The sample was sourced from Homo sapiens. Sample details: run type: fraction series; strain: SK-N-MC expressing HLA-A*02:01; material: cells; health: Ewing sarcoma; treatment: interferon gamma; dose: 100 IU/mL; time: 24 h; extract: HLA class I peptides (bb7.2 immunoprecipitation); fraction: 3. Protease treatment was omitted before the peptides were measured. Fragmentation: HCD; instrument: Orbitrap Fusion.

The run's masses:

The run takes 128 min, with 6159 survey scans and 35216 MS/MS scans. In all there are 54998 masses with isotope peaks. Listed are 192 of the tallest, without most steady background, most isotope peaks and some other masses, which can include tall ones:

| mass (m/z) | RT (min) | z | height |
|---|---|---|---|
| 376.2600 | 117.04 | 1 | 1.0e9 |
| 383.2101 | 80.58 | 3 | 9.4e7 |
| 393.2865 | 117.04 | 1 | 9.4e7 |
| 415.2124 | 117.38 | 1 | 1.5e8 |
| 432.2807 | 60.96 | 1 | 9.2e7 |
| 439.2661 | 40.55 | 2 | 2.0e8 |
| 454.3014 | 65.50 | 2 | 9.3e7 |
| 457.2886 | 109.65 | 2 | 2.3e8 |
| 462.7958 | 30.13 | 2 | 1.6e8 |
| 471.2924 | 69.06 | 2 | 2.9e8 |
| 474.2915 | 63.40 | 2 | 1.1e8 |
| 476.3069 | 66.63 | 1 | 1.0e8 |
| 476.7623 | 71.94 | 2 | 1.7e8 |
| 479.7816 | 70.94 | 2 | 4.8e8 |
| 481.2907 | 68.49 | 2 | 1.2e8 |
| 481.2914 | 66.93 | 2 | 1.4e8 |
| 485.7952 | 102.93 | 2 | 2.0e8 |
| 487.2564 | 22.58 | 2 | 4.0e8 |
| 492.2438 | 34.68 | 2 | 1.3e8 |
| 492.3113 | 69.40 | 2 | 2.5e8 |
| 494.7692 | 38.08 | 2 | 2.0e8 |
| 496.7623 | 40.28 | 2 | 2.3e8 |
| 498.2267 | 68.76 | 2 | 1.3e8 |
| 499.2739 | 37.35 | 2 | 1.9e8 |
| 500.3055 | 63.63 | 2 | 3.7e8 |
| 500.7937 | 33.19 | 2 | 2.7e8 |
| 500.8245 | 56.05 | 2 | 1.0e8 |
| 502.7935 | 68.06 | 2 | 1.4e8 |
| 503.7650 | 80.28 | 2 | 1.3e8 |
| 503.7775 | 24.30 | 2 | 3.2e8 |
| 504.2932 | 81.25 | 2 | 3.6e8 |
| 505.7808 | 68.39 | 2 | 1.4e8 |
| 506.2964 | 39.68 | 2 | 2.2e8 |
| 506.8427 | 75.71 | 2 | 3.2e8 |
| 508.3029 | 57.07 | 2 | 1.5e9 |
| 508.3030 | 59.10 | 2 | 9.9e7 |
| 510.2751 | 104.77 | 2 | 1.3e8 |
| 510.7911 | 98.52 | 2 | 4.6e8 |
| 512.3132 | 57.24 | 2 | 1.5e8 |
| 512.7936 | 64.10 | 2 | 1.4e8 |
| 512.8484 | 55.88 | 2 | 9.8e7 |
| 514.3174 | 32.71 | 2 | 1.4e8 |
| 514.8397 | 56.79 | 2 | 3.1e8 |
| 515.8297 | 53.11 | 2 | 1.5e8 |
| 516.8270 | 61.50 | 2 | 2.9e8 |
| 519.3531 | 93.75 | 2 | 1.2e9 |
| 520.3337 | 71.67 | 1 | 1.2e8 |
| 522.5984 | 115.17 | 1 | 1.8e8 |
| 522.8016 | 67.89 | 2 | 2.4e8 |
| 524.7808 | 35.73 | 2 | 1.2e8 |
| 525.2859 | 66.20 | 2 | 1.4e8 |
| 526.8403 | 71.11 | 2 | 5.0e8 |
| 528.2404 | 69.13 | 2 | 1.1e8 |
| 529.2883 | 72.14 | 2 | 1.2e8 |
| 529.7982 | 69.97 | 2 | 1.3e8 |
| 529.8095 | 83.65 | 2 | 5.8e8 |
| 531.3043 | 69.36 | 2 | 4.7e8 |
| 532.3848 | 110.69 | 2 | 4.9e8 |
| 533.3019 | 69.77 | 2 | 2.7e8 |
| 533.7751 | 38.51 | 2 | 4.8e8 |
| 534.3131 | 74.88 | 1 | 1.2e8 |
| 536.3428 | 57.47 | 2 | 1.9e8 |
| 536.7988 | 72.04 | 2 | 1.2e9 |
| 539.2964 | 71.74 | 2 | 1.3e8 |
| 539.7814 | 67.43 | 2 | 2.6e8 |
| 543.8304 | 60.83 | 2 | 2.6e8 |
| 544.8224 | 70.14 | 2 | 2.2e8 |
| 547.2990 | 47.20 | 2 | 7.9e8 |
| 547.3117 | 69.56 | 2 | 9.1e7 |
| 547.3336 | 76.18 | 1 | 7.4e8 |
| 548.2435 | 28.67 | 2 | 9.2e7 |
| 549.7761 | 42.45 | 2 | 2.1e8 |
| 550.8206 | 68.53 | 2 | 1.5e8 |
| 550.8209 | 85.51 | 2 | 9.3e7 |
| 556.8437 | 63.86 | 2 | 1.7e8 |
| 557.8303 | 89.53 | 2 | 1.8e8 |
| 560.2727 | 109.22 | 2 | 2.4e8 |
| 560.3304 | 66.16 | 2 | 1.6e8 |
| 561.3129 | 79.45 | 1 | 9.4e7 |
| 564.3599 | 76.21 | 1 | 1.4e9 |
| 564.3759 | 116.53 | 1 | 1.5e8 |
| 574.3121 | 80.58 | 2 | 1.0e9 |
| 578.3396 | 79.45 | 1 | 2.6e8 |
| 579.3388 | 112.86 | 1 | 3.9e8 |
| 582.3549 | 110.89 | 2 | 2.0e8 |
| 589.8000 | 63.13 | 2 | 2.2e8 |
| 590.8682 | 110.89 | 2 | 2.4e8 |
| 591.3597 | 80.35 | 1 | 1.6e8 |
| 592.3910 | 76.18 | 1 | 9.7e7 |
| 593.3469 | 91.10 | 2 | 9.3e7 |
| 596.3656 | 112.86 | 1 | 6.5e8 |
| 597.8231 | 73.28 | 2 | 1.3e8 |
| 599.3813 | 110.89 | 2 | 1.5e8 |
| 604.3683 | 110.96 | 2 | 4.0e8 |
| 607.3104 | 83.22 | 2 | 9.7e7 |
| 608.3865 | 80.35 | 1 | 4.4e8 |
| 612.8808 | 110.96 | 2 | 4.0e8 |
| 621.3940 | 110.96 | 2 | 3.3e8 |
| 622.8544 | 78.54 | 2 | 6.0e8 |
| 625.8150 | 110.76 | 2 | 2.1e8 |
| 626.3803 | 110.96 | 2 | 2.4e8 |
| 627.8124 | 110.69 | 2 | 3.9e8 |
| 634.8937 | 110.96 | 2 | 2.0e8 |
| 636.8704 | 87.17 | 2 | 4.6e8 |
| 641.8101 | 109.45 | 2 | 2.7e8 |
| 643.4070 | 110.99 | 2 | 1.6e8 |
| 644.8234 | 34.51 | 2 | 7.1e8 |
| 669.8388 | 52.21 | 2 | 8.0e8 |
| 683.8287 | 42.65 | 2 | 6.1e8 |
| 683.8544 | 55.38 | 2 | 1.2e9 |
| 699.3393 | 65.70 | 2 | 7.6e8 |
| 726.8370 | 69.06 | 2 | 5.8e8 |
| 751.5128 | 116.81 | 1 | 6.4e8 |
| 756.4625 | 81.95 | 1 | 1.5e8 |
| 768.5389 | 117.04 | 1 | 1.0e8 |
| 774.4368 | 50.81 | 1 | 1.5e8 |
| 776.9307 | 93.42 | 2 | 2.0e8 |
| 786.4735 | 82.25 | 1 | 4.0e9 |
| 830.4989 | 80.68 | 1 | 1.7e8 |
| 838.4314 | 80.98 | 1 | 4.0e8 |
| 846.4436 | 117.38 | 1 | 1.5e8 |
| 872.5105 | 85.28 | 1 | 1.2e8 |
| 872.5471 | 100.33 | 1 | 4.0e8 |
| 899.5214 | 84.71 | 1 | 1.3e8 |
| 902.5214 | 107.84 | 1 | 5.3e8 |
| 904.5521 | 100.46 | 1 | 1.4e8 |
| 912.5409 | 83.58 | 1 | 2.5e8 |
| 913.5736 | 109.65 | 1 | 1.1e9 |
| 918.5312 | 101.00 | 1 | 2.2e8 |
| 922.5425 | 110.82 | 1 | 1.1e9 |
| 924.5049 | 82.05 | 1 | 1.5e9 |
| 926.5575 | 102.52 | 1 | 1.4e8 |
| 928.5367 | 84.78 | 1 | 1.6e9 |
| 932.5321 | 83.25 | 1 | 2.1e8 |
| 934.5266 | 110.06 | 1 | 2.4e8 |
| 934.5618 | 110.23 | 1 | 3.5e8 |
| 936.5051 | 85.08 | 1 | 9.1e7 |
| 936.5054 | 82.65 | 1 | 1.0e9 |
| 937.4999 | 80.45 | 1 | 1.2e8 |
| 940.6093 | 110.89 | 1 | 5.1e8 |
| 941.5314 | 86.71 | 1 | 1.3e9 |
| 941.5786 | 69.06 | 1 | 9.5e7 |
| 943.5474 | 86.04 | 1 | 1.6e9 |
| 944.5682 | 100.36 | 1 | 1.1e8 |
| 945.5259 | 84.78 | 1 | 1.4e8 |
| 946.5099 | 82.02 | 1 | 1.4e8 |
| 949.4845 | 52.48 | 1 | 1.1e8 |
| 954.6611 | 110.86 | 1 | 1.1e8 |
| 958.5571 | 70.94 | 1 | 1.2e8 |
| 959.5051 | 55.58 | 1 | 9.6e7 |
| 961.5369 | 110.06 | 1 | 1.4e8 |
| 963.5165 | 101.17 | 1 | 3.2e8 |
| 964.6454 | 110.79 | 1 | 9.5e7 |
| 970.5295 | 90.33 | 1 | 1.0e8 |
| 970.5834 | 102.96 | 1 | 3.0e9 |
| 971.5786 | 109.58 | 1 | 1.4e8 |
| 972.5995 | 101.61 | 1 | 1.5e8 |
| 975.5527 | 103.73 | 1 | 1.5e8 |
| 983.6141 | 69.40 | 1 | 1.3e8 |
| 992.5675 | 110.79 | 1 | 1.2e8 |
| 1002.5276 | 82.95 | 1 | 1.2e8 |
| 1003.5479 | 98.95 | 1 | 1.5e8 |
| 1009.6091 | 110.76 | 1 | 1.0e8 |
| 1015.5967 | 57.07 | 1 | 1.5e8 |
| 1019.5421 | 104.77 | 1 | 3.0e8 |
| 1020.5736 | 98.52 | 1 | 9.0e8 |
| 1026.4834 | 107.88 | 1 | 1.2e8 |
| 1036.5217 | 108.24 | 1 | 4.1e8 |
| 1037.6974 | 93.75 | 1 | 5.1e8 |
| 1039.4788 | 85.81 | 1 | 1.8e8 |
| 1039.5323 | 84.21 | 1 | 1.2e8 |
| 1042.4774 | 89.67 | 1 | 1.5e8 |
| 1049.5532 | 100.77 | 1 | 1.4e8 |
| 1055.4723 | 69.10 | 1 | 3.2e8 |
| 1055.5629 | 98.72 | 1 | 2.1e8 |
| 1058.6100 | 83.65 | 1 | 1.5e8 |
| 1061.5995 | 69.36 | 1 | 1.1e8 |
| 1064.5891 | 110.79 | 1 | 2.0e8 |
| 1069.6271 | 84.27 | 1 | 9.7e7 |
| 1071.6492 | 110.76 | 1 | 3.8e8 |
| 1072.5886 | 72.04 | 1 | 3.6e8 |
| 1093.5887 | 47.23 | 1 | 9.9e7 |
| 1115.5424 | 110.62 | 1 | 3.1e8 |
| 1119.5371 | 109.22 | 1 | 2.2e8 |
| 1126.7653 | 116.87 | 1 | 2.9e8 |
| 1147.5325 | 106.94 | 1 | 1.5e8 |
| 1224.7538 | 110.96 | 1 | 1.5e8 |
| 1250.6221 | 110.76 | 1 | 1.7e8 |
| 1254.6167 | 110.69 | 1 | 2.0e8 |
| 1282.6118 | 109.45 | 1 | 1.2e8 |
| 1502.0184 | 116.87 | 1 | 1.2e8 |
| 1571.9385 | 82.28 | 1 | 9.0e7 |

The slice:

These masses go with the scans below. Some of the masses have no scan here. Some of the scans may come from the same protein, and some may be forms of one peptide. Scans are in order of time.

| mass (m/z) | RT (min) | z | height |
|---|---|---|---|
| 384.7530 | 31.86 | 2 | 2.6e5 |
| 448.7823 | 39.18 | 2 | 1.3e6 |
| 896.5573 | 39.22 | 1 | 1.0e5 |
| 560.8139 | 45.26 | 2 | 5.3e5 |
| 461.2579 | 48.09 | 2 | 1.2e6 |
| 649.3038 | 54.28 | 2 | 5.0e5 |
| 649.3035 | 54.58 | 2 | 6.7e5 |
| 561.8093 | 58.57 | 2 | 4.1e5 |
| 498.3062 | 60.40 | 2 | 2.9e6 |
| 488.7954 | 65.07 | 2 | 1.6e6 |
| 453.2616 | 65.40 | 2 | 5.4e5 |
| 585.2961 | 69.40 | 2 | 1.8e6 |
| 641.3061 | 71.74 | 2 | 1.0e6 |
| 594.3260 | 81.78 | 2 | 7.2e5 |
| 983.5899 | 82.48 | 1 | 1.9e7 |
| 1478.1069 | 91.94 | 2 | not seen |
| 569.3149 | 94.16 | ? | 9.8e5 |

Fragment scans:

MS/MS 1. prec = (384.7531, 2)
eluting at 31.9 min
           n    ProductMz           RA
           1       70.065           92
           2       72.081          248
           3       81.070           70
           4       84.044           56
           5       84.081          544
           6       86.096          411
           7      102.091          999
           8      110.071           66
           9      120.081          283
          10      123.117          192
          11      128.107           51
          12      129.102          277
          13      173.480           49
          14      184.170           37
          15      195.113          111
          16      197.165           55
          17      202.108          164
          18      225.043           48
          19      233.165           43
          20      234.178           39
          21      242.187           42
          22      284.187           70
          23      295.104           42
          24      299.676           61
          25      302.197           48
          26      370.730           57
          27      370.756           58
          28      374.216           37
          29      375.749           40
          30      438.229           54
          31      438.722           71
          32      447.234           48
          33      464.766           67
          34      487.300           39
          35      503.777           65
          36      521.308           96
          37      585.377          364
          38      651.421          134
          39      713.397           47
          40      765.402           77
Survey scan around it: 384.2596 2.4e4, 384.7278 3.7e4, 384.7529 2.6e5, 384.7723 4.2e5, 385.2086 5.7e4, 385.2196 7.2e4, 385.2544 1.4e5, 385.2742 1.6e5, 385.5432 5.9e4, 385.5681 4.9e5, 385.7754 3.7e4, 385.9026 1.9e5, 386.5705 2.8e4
ID: not identified

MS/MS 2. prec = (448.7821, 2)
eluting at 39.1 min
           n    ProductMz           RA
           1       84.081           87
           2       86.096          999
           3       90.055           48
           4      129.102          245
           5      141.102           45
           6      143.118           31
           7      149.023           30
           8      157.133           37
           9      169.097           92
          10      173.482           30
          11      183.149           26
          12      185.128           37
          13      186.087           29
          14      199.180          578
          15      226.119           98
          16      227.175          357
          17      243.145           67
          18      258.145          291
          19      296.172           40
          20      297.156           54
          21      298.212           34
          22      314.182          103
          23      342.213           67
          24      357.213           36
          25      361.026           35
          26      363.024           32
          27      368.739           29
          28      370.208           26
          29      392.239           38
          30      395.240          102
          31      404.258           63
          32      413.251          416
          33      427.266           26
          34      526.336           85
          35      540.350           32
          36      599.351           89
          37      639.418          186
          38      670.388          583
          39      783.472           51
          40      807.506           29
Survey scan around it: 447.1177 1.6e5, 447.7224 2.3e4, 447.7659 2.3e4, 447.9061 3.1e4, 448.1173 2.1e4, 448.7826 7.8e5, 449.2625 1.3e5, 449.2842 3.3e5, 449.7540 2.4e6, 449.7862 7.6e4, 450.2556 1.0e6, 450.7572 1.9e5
ID: LLANKVPAA
P(correct): 0.99
Not ruled out: nothing close
From: Large ribosomal subunit protein uL10 (RPLP0, P05388) (or a close relative)
What each peak is: 90.06 [y1+]; 258.15 [y3+]; 357.21 [y4+]; 599.35 [y6+]; 670.39 [y7+]; 783.47 [y8+]; 392.24 [y8++]; 227.18 [b2+]; 298.21 [b3+]; 540.35 [b5+]; 639.42 [b6+]; 368.74 [b7++]; 807.51 [b8+]; 404.26 [b8++]; 199.18 [a2+]; 141.10 [int(PA-CO)]; 157.13 [int(LA-CO)]; 169.10 [int(PA)]; 185.13 [int(LA)]; 186.09 [int(AN)]; 243.15 [int(NK)]; 314.18 [int(ANK)]; 342.21 [int(NKV)]; 413.25 [int(ANKV)]; 427.27 [int(LANK)]; 84.08 [imm. K-NH3]; 86.10 [imm. L/I]

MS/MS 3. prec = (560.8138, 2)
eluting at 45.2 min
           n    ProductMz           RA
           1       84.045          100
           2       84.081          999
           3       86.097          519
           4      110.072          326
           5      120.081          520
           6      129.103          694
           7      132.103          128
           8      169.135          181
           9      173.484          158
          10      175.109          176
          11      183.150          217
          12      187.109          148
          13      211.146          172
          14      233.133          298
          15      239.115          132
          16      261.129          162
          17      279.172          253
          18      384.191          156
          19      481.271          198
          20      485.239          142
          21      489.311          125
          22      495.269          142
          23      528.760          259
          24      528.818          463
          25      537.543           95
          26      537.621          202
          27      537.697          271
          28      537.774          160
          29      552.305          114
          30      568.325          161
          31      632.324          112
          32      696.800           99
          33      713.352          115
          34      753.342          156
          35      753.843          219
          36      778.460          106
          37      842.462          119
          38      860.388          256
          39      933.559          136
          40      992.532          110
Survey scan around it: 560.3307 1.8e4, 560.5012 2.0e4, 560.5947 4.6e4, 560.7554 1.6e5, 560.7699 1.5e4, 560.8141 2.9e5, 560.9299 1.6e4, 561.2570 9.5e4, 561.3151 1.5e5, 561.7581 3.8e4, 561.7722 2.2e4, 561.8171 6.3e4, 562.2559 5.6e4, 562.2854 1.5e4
ID: KM(+15.99)NNKPLFL
P(correct): 0.99
Not ruled out: nothing close
From: Tensin-1 (TNS1, Q9HBL0)
What each peak is: 132.10 [y1+]; 279.17 [y2+]; 489.31 [y4+]; 992.53 [y8+]; 632.32 [b5+]; 842.46 [b7+]; 495.27 [b8++]; 568.33 [b5-CH4SO+]; 778.46 [b7-CH4SO+]; 528.82 [prec-CH4SO++]; 552.31 [prec-NH3++]; 84.08 [imm. K-NH3]; 86.10 [imm. L/I]; 120.08 [imm. F]

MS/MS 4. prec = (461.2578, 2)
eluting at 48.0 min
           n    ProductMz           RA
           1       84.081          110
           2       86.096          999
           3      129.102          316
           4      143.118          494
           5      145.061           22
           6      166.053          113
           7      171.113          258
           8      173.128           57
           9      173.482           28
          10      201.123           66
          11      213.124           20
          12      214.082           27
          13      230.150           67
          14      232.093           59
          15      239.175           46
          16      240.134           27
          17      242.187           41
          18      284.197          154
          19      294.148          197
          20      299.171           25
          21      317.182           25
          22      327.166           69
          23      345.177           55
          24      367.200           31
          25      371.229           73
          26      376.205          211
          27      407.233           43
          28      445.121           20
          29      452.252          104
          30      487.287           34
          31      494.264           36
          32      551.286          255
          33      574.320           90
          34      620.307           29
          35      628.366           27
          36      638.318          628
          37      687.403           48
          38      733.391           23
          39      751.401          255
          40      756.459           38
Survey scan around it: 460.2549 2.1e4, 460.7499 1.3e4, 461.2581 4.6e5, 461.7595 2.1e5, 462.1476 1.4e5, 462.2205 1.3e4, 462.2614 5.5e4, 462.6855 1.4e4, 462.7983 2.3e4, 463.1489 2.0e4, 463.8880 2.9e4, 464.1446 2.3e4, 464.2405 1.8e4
ID: GLLSGSIKM(+15.99)
P(correct): 0.99
Not ruled out: nothing close
From: Tensin-1 (TNS1, Q9HBL0)
What each peak is: 166.05 [y1+]; 294.15 [y2+]; 407.23 [y3+]; 494.26 [y4+]; 551.29 [y5+]; 638.32 [y6+]; 751.40 [y7+]; 376.21 [y7++]; 171.11 [b2+]; 284.20 [b3+]; 371.23 [b4+]; 628.37 [b7+]; 756.46 [b8+]; 230.15 [y2-CH4SO+]; 487.29 [y5-CH4SO+]; 574.32 [y6-CH4SO+]; 620.31 [y6-H2O+]; 687.40 [y7-CH4SO+]; 733.39 [y7-H2O+]; 367.20 [y7-H2O++]; 143.12 [a2+]; 452.25 [prec-H2O++]; 145.06 [int(SG)]; 173.13 [int(LS-CO)]; 201.12 [int(LS)]; 214.08 [int(SGS-H2O)]; 232.09 [int(SGS)]; 242.19 [int(IK)]; 345.18 [int(LSGS)]; 84.08 [imm. K-NH3]; 86.10 [imm. L/I]

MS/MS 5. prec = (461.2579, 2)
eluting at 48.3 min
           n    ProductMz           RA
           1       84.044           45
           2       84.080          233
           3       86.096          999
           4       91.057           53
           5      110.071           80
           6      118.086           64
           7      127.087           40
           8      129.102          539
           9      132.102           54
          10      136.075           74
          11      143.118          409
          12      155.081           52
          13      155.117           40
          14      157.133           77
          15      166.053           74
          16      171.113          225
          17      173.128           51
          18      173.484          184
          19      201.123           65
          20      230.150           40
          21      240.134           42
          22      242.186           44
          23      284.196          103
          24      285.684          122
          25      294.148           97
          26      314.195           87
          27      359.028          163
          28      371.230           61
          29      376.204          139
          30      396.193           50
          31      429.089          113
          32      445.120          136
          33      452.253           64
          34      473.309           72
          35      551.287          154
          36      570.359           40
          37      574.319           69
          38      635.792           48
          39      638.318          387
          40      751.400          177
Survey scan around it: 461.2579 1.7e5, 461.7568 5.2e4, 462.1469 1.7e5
Same precursor as scan 4 and at about the same time. Recurring here: scan 4's b3+, b4+, y1+, y2+, y5+, y6+, y7+ and y7++.
ID: GLLSGSIKM(+15.99)
P(correct): 0.99
Not ruled out: nothing close
From: Tensin-1 (TNS1, Q9HBL0)
What each peak is: 166.05 [y1+]; 294.15 [y2+]; 551.29 [y5+]; 638.32 [y6+]; 751.40 [y7+]; 376.20 [y7++]; 171.11 [b2+]; 284.20 [b3+]; 371.23 [b4+]; 230.15 [y2-CH4SO+]; 574.32 [y6-CH4SO+]; 143.12 [a2+]; 452.25 [prec-H2O++]; 173.13 [int(LS-CO)]; 201.12 [int(LS)]; 242.19 [int(IK)]; 84.08 [imm. K-NH3]; 86.10 [imm. L/I]

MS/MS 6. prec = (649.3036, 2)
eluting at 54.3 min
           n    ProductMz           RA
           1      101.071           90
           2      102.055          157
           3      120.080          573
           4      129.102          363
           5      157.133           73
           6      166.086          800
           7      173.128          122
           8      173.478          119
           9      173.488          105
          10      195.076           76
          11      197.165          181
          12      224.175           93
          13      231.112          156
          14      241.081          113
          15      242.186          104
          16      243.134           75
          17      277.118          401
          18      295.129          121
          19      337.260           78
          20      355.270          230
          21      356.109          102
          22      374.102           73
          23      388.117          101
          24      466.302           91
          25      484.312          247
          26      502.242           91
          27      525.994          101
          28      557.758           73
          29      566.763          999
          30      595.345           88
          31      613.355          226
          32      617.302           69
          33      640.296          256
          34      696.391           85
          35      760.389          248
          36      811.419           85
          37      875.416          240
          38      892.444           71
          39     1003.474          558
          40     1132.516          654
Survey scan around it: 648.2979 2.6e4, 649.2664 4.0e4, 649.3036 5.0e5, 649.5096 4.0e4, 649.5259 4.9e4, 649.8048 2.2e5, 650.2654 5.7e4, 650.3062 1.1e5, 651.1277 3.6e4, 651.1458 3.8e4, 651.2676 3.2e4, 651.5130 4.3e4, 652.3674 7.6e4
ID: KLLEEM(+15.99)DQEF
P(correct): 0.99
Not ruled out: nothing close
From: U4/U6.U5 tri-snRNP-associated protein 1 (SART1, O43290)
What each peak is: 166.09 [y1+]; 295.13 [y2+]; 242.19 [b2+]; 355.27 [b3+]; 484.31 [b4+]; 613.36 [b5+]; 760.39 [b6+]; 875.42 [b7+]; 1003.47 [b8+]; 502.24 [b8++]; 1132.52 [b9+]; 566.76 [b9++]; 277.12 [y2-H2O+]; 224.18 [b2-H2O+]; 337.26 [b3-H2O+]; 466.30 [b4-H2O+]; 595.35 [b5-H2O+]; 696.39 [b6-CH4SO+]; 811.42 [b7-CH4SO+]; 557.76 [b9-H2O++]; 617.30 [prec-CH4SO++]; 640.30 [prec-H2O++]; 243.13 [int(LE)]; 101.07 [imm. Q]; 102.06 [imm. E]; 120.08 [imm. F]

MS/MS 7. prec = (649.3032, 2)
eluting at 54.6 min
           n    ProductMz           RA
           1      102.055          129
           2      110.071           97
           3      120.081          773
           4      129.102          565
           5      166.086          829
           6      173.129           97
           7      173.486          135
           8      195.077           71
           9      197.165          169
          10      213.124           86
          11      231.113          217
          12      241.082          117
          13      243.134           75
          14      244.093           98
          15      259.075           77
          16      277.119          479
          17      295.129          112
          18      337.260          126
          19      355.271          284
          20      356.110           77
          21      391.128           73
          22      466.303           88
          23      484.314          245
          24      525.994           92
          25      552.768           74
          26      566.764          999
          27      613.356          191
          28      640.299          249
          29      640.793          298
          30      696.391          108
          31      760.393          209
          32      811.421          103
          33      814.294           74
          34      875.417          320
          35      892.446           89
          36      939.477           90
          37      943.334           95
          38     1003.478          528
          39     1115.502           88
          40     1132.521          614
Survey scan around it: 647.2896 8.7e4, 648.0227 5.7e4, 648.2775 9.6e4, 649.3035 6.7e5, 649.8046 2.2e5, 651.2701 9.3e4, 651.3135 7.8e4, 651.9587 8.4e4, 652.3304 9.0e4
Same precursor as scan 6 and at about the same time. The peaks in common include that scan's b5+, b6+, b7+, b8+, b9+, b9++, y1+ and y2+.
ID: KLLEEM(+15.99)DQEF
P(correct): 0.99
Not ruled out: nothing close
From: U4/U6.U5 tri-snRNP-associated protein 1 (SART1, O43290)
What each peak is: 166.09 [y1+]; 295.13 [y2+]; 814.29 [y6+]; 943.33 [y7+]; 355.27 [b3+]; 484.31 [b4+]; 613.36 [b5+]; 760.39 [b6+]; 875.42 [b7+]; 1003.48 [b8+]; 1132.52 [b9+]; 566.76 [b9++]; 277.12 [y2-H2O+]; 337.26 [b3-H2O+]; 466.30 [b4-H2O+]; 696.39 [b6-CH4SO+]; 811.42 [b7-CH4SO+]; 939.48 [b8-CH4SO+]; 1115.50 [b9-NH3+]; 640.30 [prec-H2O++]; 640.79 [prec-NH3++]; 243.13 [int(LE)]; 244.09 [int(DQ)]; 391.13 [int(M(+15.99)DQ)]; 102.06 [imm. E]; 120.08 [imm. F]

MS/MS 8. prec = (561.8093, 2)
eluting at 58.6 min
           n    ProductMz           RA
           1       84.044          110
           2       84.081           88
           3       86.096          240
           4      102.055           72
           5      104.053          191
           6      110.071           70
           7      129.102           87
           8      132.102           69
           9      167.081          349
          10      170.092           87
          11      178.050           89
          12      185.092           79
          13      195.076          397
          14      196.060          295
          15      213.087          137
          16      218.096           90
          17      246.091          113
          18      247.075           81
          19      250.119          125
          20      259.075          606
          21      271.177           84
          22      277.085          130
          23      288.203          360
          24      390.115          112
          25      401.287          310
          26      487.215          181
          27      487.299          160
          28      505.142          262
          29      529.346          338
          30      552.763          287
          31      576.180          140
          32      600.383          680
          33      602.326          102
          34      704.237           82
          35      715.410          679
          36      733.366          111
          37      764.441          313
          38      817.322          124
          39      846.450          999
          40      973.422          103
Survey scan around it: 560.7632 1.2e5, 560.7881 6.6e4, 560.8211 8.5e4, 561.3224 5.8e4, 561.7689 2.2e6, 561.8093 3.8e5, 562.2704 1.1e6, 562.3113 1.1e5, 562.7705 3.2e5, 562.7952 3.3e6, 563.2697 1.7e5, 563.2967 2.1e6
ID: NMLPHLERI
P(correct): 0.95
Not ruled out: nothing close
From: Tigger transposable element-derived protein 6 (TIGD6, Q17RP2)
What each peak is: 132.10 [y1+]; 288.20 [y2+]; 764.44 [y6+]; 246.09 [b2+]; 271.18 [y2-NH3+]; 218.10 [a2+]; 84.04 [imm. E-H2O]; 86.10 [imm. L/I]; 102.06 [imm. E]; 104.05 [imm. M]; 110.07 [imm. H]
Likely interfering peptide: EM(+15.99)MDAQLRL (2+), giving 277.09 [b2+]; 401.29 [y3+]; 529.35 [y4+]; 600.38 [y5+]; 715.41 [y6+]; 846.45 [y7+]

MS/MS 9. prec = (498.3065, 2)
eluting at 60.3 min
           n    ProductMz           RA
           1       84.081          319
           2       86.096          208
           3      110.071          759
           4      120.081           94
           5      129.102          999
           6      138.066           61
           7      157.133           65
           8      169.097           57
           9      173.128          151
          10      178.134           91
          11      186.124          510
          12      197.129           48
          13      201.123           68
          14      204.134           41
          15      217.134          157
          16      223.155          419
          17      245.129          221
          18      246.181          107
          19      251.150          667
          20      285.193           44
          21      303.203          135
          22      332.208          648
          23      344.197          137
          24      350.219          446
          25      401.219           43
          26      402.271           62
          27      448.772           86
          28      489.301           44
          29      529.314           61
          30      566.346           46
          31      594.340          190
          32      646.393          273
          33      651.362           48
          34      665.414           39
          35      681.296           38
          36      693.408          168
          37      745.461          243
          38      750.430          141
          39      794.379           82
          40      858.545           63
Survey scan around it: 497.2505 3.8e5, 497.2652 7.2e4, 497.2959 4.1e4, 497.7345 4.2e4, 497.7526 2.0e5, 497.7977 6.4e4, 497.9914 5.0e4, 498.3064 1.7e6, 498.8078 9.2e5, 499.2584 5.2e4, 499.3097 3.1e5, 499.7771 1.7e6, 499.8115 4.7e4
ID: HLVPFVGKV
P(correct): 0.99
Not ruled out: nothing close
From: GTP cyclohydrolase 1 (GCH1, P30793)
What each peak is: 246.18 [y2+]; 303.20 [y3+]; 402.27 [y4+]; 646.39 [y6+]; 745.46 [y7+]; 858.55 [y8+]; 251.15 [b2+]; 350.22 [b3+]; 594.34 [b5+]; 693.41 [b6+]; 750.43 [b7+]; 285.19 [y3-H2O+]; 332.21 [b3-H2O+]; 223.16 [a2+]; 566.35 [a5+]; 665.41 [a6+]; 489.30 [prec-H2O++]; 186.12 [int(GK)]; 197.13 [int(VP)]; 217.13 [int(PF-CO)]; 245.13 [int(PF)]; 344.20 [int(VPF)]; 401.22 [int(PFVG)]; 529.31 [int(PFVGK)]; 84.08 [imm. K-NH3]; 86.10 [imm. L/I]; 110.07 [imm. H]; 120.08 [imm. F]

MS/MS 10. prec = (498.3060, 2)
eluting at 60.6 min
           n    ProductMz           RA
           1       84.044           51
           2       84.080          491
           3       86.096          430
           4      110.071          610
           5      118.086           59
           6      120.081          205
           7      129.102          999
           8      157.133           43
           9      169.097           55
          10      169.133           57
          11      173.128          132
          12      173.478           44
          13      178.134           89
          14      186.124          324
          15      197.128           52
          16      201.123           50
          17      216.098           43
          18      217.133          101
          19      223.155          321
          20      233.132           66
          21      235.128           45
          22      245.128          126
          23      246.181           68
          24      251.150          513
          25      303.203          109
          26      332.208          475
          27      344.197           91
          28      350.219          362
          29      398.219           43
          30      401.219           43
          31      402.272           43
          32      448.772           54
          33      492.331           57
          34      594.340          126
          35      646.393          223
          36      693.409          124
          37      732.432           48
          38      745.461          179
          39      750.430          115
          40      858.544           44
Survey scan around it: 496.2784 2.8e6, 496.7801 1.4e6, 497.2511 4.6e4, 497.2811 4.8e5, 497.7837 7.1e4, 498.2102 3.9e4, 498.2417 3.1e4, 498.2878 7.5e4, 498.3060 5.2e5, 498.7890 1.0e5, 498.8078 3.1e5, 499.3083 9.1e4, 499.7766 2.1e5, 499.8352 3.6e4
Same precursor as scan 9 and at about the same time. The peaks in common include scan 9's b6+, b7+, y2+, y3+, y4+, y6+, y7+ and y8+.
ID: HLVPFVGKV
P(correct): 0.99
Not ruled out: nothing close
From: GTP cyclohydrolase 1 (GCH1, P30793)
What each peak is: 118.09 [y1+]; 246.18 [y2+]; 303.20 [y3+]; 402.27 [y4+]; 646.39 [y6+]; 745.46 [y7+]; 858.54 [y8+]; 251.15 [b2+]; 350.22 [b3+]; 594.34 [b5+]; 693.41 [b6+]; 750.43 [b7+]; 332.21 [b3-H2O+]; 223.16 [a2+]; 169.13 [int(VP-CO)]; 186.12 [int(GK)]; 197.13 [int(VP)]; 217.13 [int(PF-CO)]; 245.13 [int(PF)]; 344.20 [int(VPF)]; 401.22 [int(PFVG)]; 84.08 [imm. K-NH3]; 86.10 [imm. L/I]; 110.07 [imm. H]; 120.08 [imm. F]

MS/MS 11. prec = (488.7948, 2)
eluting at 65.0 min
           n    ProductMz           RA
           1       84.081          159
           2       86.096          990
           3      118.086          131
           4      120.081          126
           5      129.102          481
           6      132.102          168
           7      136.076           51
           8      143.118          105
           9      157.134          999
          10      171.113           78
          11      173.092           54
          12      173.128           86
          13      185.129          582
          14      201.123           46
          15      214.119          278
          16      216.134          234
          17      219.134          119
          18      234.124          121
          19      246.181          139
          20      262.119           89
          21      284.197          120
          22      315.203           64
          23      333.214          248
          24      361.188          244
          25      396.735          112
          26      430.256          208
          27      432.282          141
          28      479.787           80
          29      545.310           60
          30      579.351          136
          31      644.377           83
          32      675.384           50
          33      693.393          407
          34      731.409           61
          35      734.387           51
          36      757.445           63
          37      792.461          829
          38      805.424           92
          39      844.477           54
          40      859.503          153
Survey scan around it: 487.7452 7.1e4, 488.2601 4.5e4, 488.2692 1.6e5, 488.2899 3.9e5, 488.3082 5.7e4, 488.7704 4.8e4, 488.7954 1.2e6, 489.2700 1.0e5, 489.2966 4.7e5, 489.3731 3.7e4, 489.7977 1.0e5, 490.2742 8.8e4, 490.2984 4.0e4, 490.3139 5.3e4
ID: AIVNFVSKV
P(correct): 0.99
Not ruled out: nothing close
From: Tensin-1 (TNS1, Q9HBL0) (or a close relative)
What each peak is: 118.09 [y1+]; 246.18 [y2+]; 333.21 [y3+]; 432.28 [y4+]; 579.35 [y5+]; 693.39 [y6+]; 792.46 [y7+]; 396.74 [y7++]; 185.13 [b2+]; 284.20 [b3+]; 545.31 [b5+]; 644.38 [b6+]; 731.41 [b7+]; 859.50 [b8+]; 430.26 [b8++]; 315.20 [y3-H2O+]; 675.38 [y6-H2O+]; 157.13 [a2+]; 479.79 [prec-H2O++]; 214.12 [int(VN)]; 216.13 [int(SK)]; 234.12 [int(NF-CO)]; 262.12 [int(NF)]; 361.19 [int(VNF)]; 84.08 [imm. K-NH3]; 86.10 [imm. L/I]; 120.08 [imm. F]

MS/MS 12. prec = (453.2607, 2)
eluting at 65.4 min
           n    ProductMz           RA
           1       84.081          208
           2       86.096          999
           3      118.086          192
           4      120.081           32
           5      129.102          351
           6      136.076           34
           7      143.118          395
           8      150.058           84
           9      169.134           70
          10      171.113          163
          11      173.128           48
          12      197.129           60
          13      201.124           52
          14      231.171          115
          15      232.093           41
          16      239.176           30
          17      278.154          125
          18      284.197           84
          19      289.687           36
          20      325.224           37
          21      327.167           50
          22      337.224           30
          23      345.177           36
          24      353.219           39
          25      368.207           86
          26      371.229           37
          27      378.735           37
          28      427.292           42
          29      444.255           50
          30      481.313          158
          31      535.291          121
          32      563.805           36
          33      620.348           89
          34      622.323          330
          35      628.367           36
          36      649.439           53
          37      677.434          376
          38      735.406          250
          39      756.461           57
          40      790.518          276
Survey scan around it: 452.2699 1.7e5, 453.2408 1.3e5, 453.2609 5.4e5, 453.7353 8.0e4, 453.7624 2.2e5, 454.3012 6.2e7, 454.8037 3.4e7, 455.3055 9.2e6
Against scan 4, this peptide measures about 15.99 Da lighter. Recurring here: scan 4's b2+, b3+, b4+, b7+ and b8+. Moved by the same mass: scan 4's y1+ to 150.06, y2+ to 278.15, y5+ to 535.29, y6+ to 622.32, y7+ to 735.41.
ID: GLLSGSIKM
P(correct): 0.99
Not ruled out: nothing close
From: Tensin-1 (TNS1, Q9HBL0)
What each peak is: 150.06 [y1+]; 278.15 [y2+]; 535.29 [y5+]; 622.32 [y6+]; 735.41 [y7+]; 368.21 [y7++]; 171.11 [b2+]; 284.20 [b3+]; 371.23 [b4+]; 628.37 [b7+]; 756.46 [b8+]; 378.74 [b8++]; 353.22 [b4-H2O+]; 143.12 [a2+]; 444.26 [prec-H2O++]; 173.13 [int(LS-CO)]; 201.12 [int(LS)]; 232.09 [int(SGS)]; 345.18 [int(LSGS)]; 84.08 [imm. K-NH3]; 86.10 [imm. L/I]

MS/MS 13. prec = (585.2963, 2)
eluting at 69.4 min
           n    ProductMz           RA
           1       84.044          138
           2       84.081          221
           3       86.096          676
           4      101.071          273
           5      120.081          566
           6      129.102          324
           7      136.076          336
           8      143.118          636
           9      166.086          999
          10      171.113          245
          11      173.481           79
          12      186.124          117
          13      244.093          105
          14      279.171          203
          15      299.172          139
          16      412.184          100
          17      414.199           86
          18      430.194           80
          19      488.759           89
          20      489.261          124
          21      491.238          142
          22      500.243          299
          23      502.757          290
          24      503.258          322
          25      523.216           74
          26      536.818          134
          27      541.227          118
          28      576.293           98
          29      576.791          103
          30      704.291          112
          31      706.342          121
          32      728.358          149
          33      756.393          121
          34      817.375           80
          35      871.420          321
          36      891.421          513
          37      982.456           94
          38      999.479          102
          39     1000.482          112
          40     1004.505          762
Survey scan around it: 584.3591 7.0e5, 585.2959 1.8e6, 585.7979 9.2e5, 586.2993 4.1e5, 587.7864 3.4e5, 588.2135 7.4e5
ID: GLQDGKEYLF
P(correct): 0.99
Not ruled out: nothing close
From: Spectrin beta chain, non-erythrocytic 2 (SPTBN2, O15020)
What each peak is: 166.09 [y1+]; 279.17 [y2+]; 756.39 [y6+]; 871.42 [y7+]; 999.48 [y8+]; 500.24 [y8++]; 171.11 [b2+]; 299.17 [b3+]; 414.20 [b4+]; 728.36 [b7+]; 891.42 [b8+]; 1004.51 [b9+]; 502.76 [b9++]; 982.46 [y8-NH3+]; 491.24 [y8-H2O++]; 143.12 [a2+]; 576.29 [prec-H2O++]; 186.12 [int(GK)]; 244.09 [int(QD)]; 430.19 [int(DGKE)]; 84.04 [imm. E-H2O]; 84.08 [imm. K-NH3]; 86.10 [imm. L/I]; 101.07 [imm. Q]; 120.08 [imm. F]; 136.08 [imm. Y]; 503.26 [b9++ isotope]; 576.79 [prec-H2O++ isotope]; 1000.48 [y8+ isotope]

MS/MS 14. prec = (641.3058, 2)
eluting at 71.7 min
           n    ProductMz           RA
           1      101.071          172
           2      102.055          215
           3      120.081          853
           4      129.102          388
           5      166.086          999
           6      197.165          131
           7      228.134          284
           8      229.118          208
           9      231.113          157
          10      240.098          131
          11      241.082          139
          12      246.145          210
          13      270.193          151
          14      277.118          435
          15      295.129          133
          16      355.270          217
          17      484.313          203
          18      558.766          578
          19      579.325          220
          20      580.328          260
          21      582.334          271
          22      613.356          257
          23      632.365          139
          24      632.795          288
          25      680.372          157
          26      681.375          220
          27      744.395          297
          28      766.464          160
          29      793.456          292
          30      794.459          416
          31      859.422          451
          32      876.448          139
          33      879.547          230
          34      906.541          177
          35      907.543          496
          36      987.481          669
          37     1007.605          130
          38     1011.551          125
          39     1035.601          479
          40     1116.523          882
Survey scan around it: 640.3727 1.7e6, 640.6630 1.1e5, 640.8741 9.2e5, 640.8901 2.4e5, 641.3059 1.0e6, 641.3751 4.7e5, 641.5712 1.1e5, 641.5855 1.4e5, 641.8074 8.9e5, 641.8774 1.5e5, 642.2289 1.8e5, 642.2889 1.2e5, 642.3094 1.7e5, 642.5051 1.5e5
Relative to scan 7, the neutral mass is about 15.99 Da lighter. Recurring here: that scan's b3+, b4+, b5+, y1+ and y2+. Moved by the same mass, divided by the ion's charge: scan 7's b6+ to 744.40, b7+ to 859.42, b8+ to 987.48, b9+ to 1116.52, b9++ to 558.77.
ID: KLLEEMDQEF
P(correct): 0.99
Not ruled out: nothing close
From: U4/U6.U5 tri-snRNP-associated protein 1 (SART1, O43290)
What each peak is: 166.09 [y1+]; 295.13 [y2+]; 355.27 [b3+]; 484.31 [b4+]; 613.36 [b5+]; 744.40 [b6+]; 859.42 [b7+]; 987.48 [b8+]; 1116.52 [b9+]; 558.77 [b9++]; 277.12 [y2-H2O+]; 632.80 [prec-NH3++]; 101.07 [imm. Q]; 102.06 [imm. E]; 120.08 [imm. F]
Likely interfering peptide: RLPPDTLLQQV (2+), giving 246.15 [y2+]; 270.19 [b2+]; 579.33 [b5+]; 680.37 [b6+]; 793.46 [b7+]; 906.54 [b8+]

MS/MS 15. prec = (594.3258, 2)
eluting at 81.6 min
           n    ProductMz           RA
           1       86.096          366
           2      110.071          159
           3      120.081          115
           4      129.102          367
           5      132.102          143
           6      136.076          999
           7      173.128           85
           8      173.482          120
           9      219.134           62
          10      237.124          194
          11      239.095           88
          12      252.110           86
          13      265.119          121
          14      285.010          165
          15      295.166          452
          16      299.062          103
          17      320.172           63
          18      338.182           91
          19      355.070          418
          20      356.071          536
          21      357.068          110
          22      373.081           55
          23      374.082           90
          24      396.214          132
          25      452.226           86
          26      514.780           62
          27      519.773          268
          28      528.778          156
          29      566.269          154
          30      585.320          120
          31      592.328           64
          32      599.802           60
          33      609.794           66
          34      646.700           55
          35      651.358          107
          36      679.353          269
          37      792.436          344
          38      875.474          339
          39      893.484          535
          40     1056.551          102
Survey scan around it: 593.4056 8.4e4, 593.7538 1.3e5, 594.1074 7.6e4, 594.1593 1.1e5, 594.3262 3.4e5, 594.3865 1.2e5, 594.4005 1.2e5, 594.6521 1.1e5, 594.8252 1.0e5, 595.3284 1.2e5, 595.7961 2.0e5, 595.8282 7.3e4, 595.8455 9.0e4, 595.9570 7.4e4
ID: SLHNNLLTYL
P(correct): 0.99
Not ruled out: nothing close
From: Leucine-rich repeat-containing protein 58 (LRRC58, Q96CX6)
What each peak is: 132.10 [y1+]; 295.17 [y2+]; 396.21 [y3+]; 338.18 [b3+]; 452.23 [b4+]; 566.27 [b5+]; 679.35 [b6+]; 792.44 [b7+]; 893.48 [b8+]; 1056.55 [b9+]; 528.78 [b9++]; 320.17 [b3-H2O+]; 875.47 [b8-H2O+]; 519.77 [b9-H2O++]; 173.13 [a2+]; 651.36 [a6+]; 585.32 [prec-H2O++]; 237.12 [int(TY-CO)]; 252.11 [int(HN)]; 265.12 [int(TY)]; 86.10 [imm. L/I]; 110.07 [imm. H]; 136.08 [imm. Y]

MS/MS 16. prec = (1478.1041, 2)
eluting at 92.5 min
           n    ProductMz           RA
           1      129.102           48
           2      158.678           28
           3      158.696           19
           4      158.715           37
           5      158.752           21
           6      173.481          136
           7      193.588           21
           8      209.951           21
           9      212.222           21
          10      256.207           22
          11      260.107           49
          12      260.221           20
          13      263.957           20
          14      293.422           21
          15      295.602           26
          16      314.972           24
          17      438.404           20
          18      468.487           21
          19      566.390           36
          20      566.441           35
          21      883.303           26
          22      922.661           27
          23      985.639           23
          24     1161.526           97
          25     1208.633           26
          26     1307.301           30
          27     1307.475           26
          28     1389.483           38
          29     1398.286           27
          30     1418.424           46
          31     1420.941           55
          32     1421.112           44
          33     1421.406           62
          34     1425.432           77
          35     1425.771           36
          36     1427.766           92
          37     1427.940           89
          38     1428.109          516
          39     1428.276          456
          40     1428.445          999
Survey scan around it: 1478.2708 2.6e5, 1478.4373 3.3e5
ID: no peptide assigned

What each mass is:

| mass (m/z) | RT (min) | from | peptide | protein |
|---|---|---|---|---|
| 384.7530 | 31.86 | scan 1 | not assigned | - |
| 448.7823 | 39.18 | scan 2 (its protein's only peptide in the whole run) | LLANKVPAA | RPLP0 (or a close relative) (rests on one peptide) |
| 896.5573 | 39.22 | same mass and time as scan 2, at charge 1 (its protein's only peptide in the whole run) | LLANKVPAA | RPLP0 (or a close relative) (rests on one peptide) |
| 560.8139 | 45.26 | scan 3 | KM(+15.99)NNKPLFL | TNS1 |
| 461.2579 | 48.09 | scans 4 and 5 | GLLSGSIKM(+15.99) | TNS1 |
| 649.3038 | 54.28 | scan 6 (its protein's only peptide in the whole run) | KLLEEM(+15.99)DQEF | SART1 (rests on one peptide) |
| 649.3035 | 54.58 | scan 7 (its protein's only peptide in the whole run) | KLLEEM(+15.99)DQEF | SART1 (rests on one peptide) |
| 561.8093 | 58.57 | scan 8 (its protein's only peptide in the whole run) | NMLPHLERI | TIGD6 (rests on one peptide) |
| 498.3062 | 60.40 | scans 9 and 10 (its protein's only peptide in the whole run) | HLVPFVGKV | GCH1 (rests on one peptide) |
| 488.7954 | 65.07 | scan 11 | AIVNFVSKV | TNS1 (or a close relative) |
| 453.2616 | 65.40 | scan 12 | GLLSGSIKM | TNS1 |
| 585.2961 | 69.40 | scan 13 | GLQDGKEYLF | SPTBN2 |
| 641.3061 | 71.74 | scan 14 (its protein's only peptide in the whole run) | KLLEEMDQEF | SART1 (rests on one peptide) |
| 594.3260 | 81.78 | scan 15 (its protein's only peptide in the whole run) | SLHNNLLTYL | LRRC58 (rests on one peptide) |
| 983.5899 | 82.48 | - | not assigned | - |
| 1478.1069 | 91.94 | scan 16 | not assigned | - |
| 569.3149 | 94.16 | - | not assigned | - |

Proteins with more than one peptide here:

- Scans 3, 4, 5, 11 and 12: 3 peptides of Tensin-1 (TNS1, Q9HBL0). These scans cover residues 296-311 and 1823-1831 of its 1839 residues. 1 of the peptides could also come from a close relative.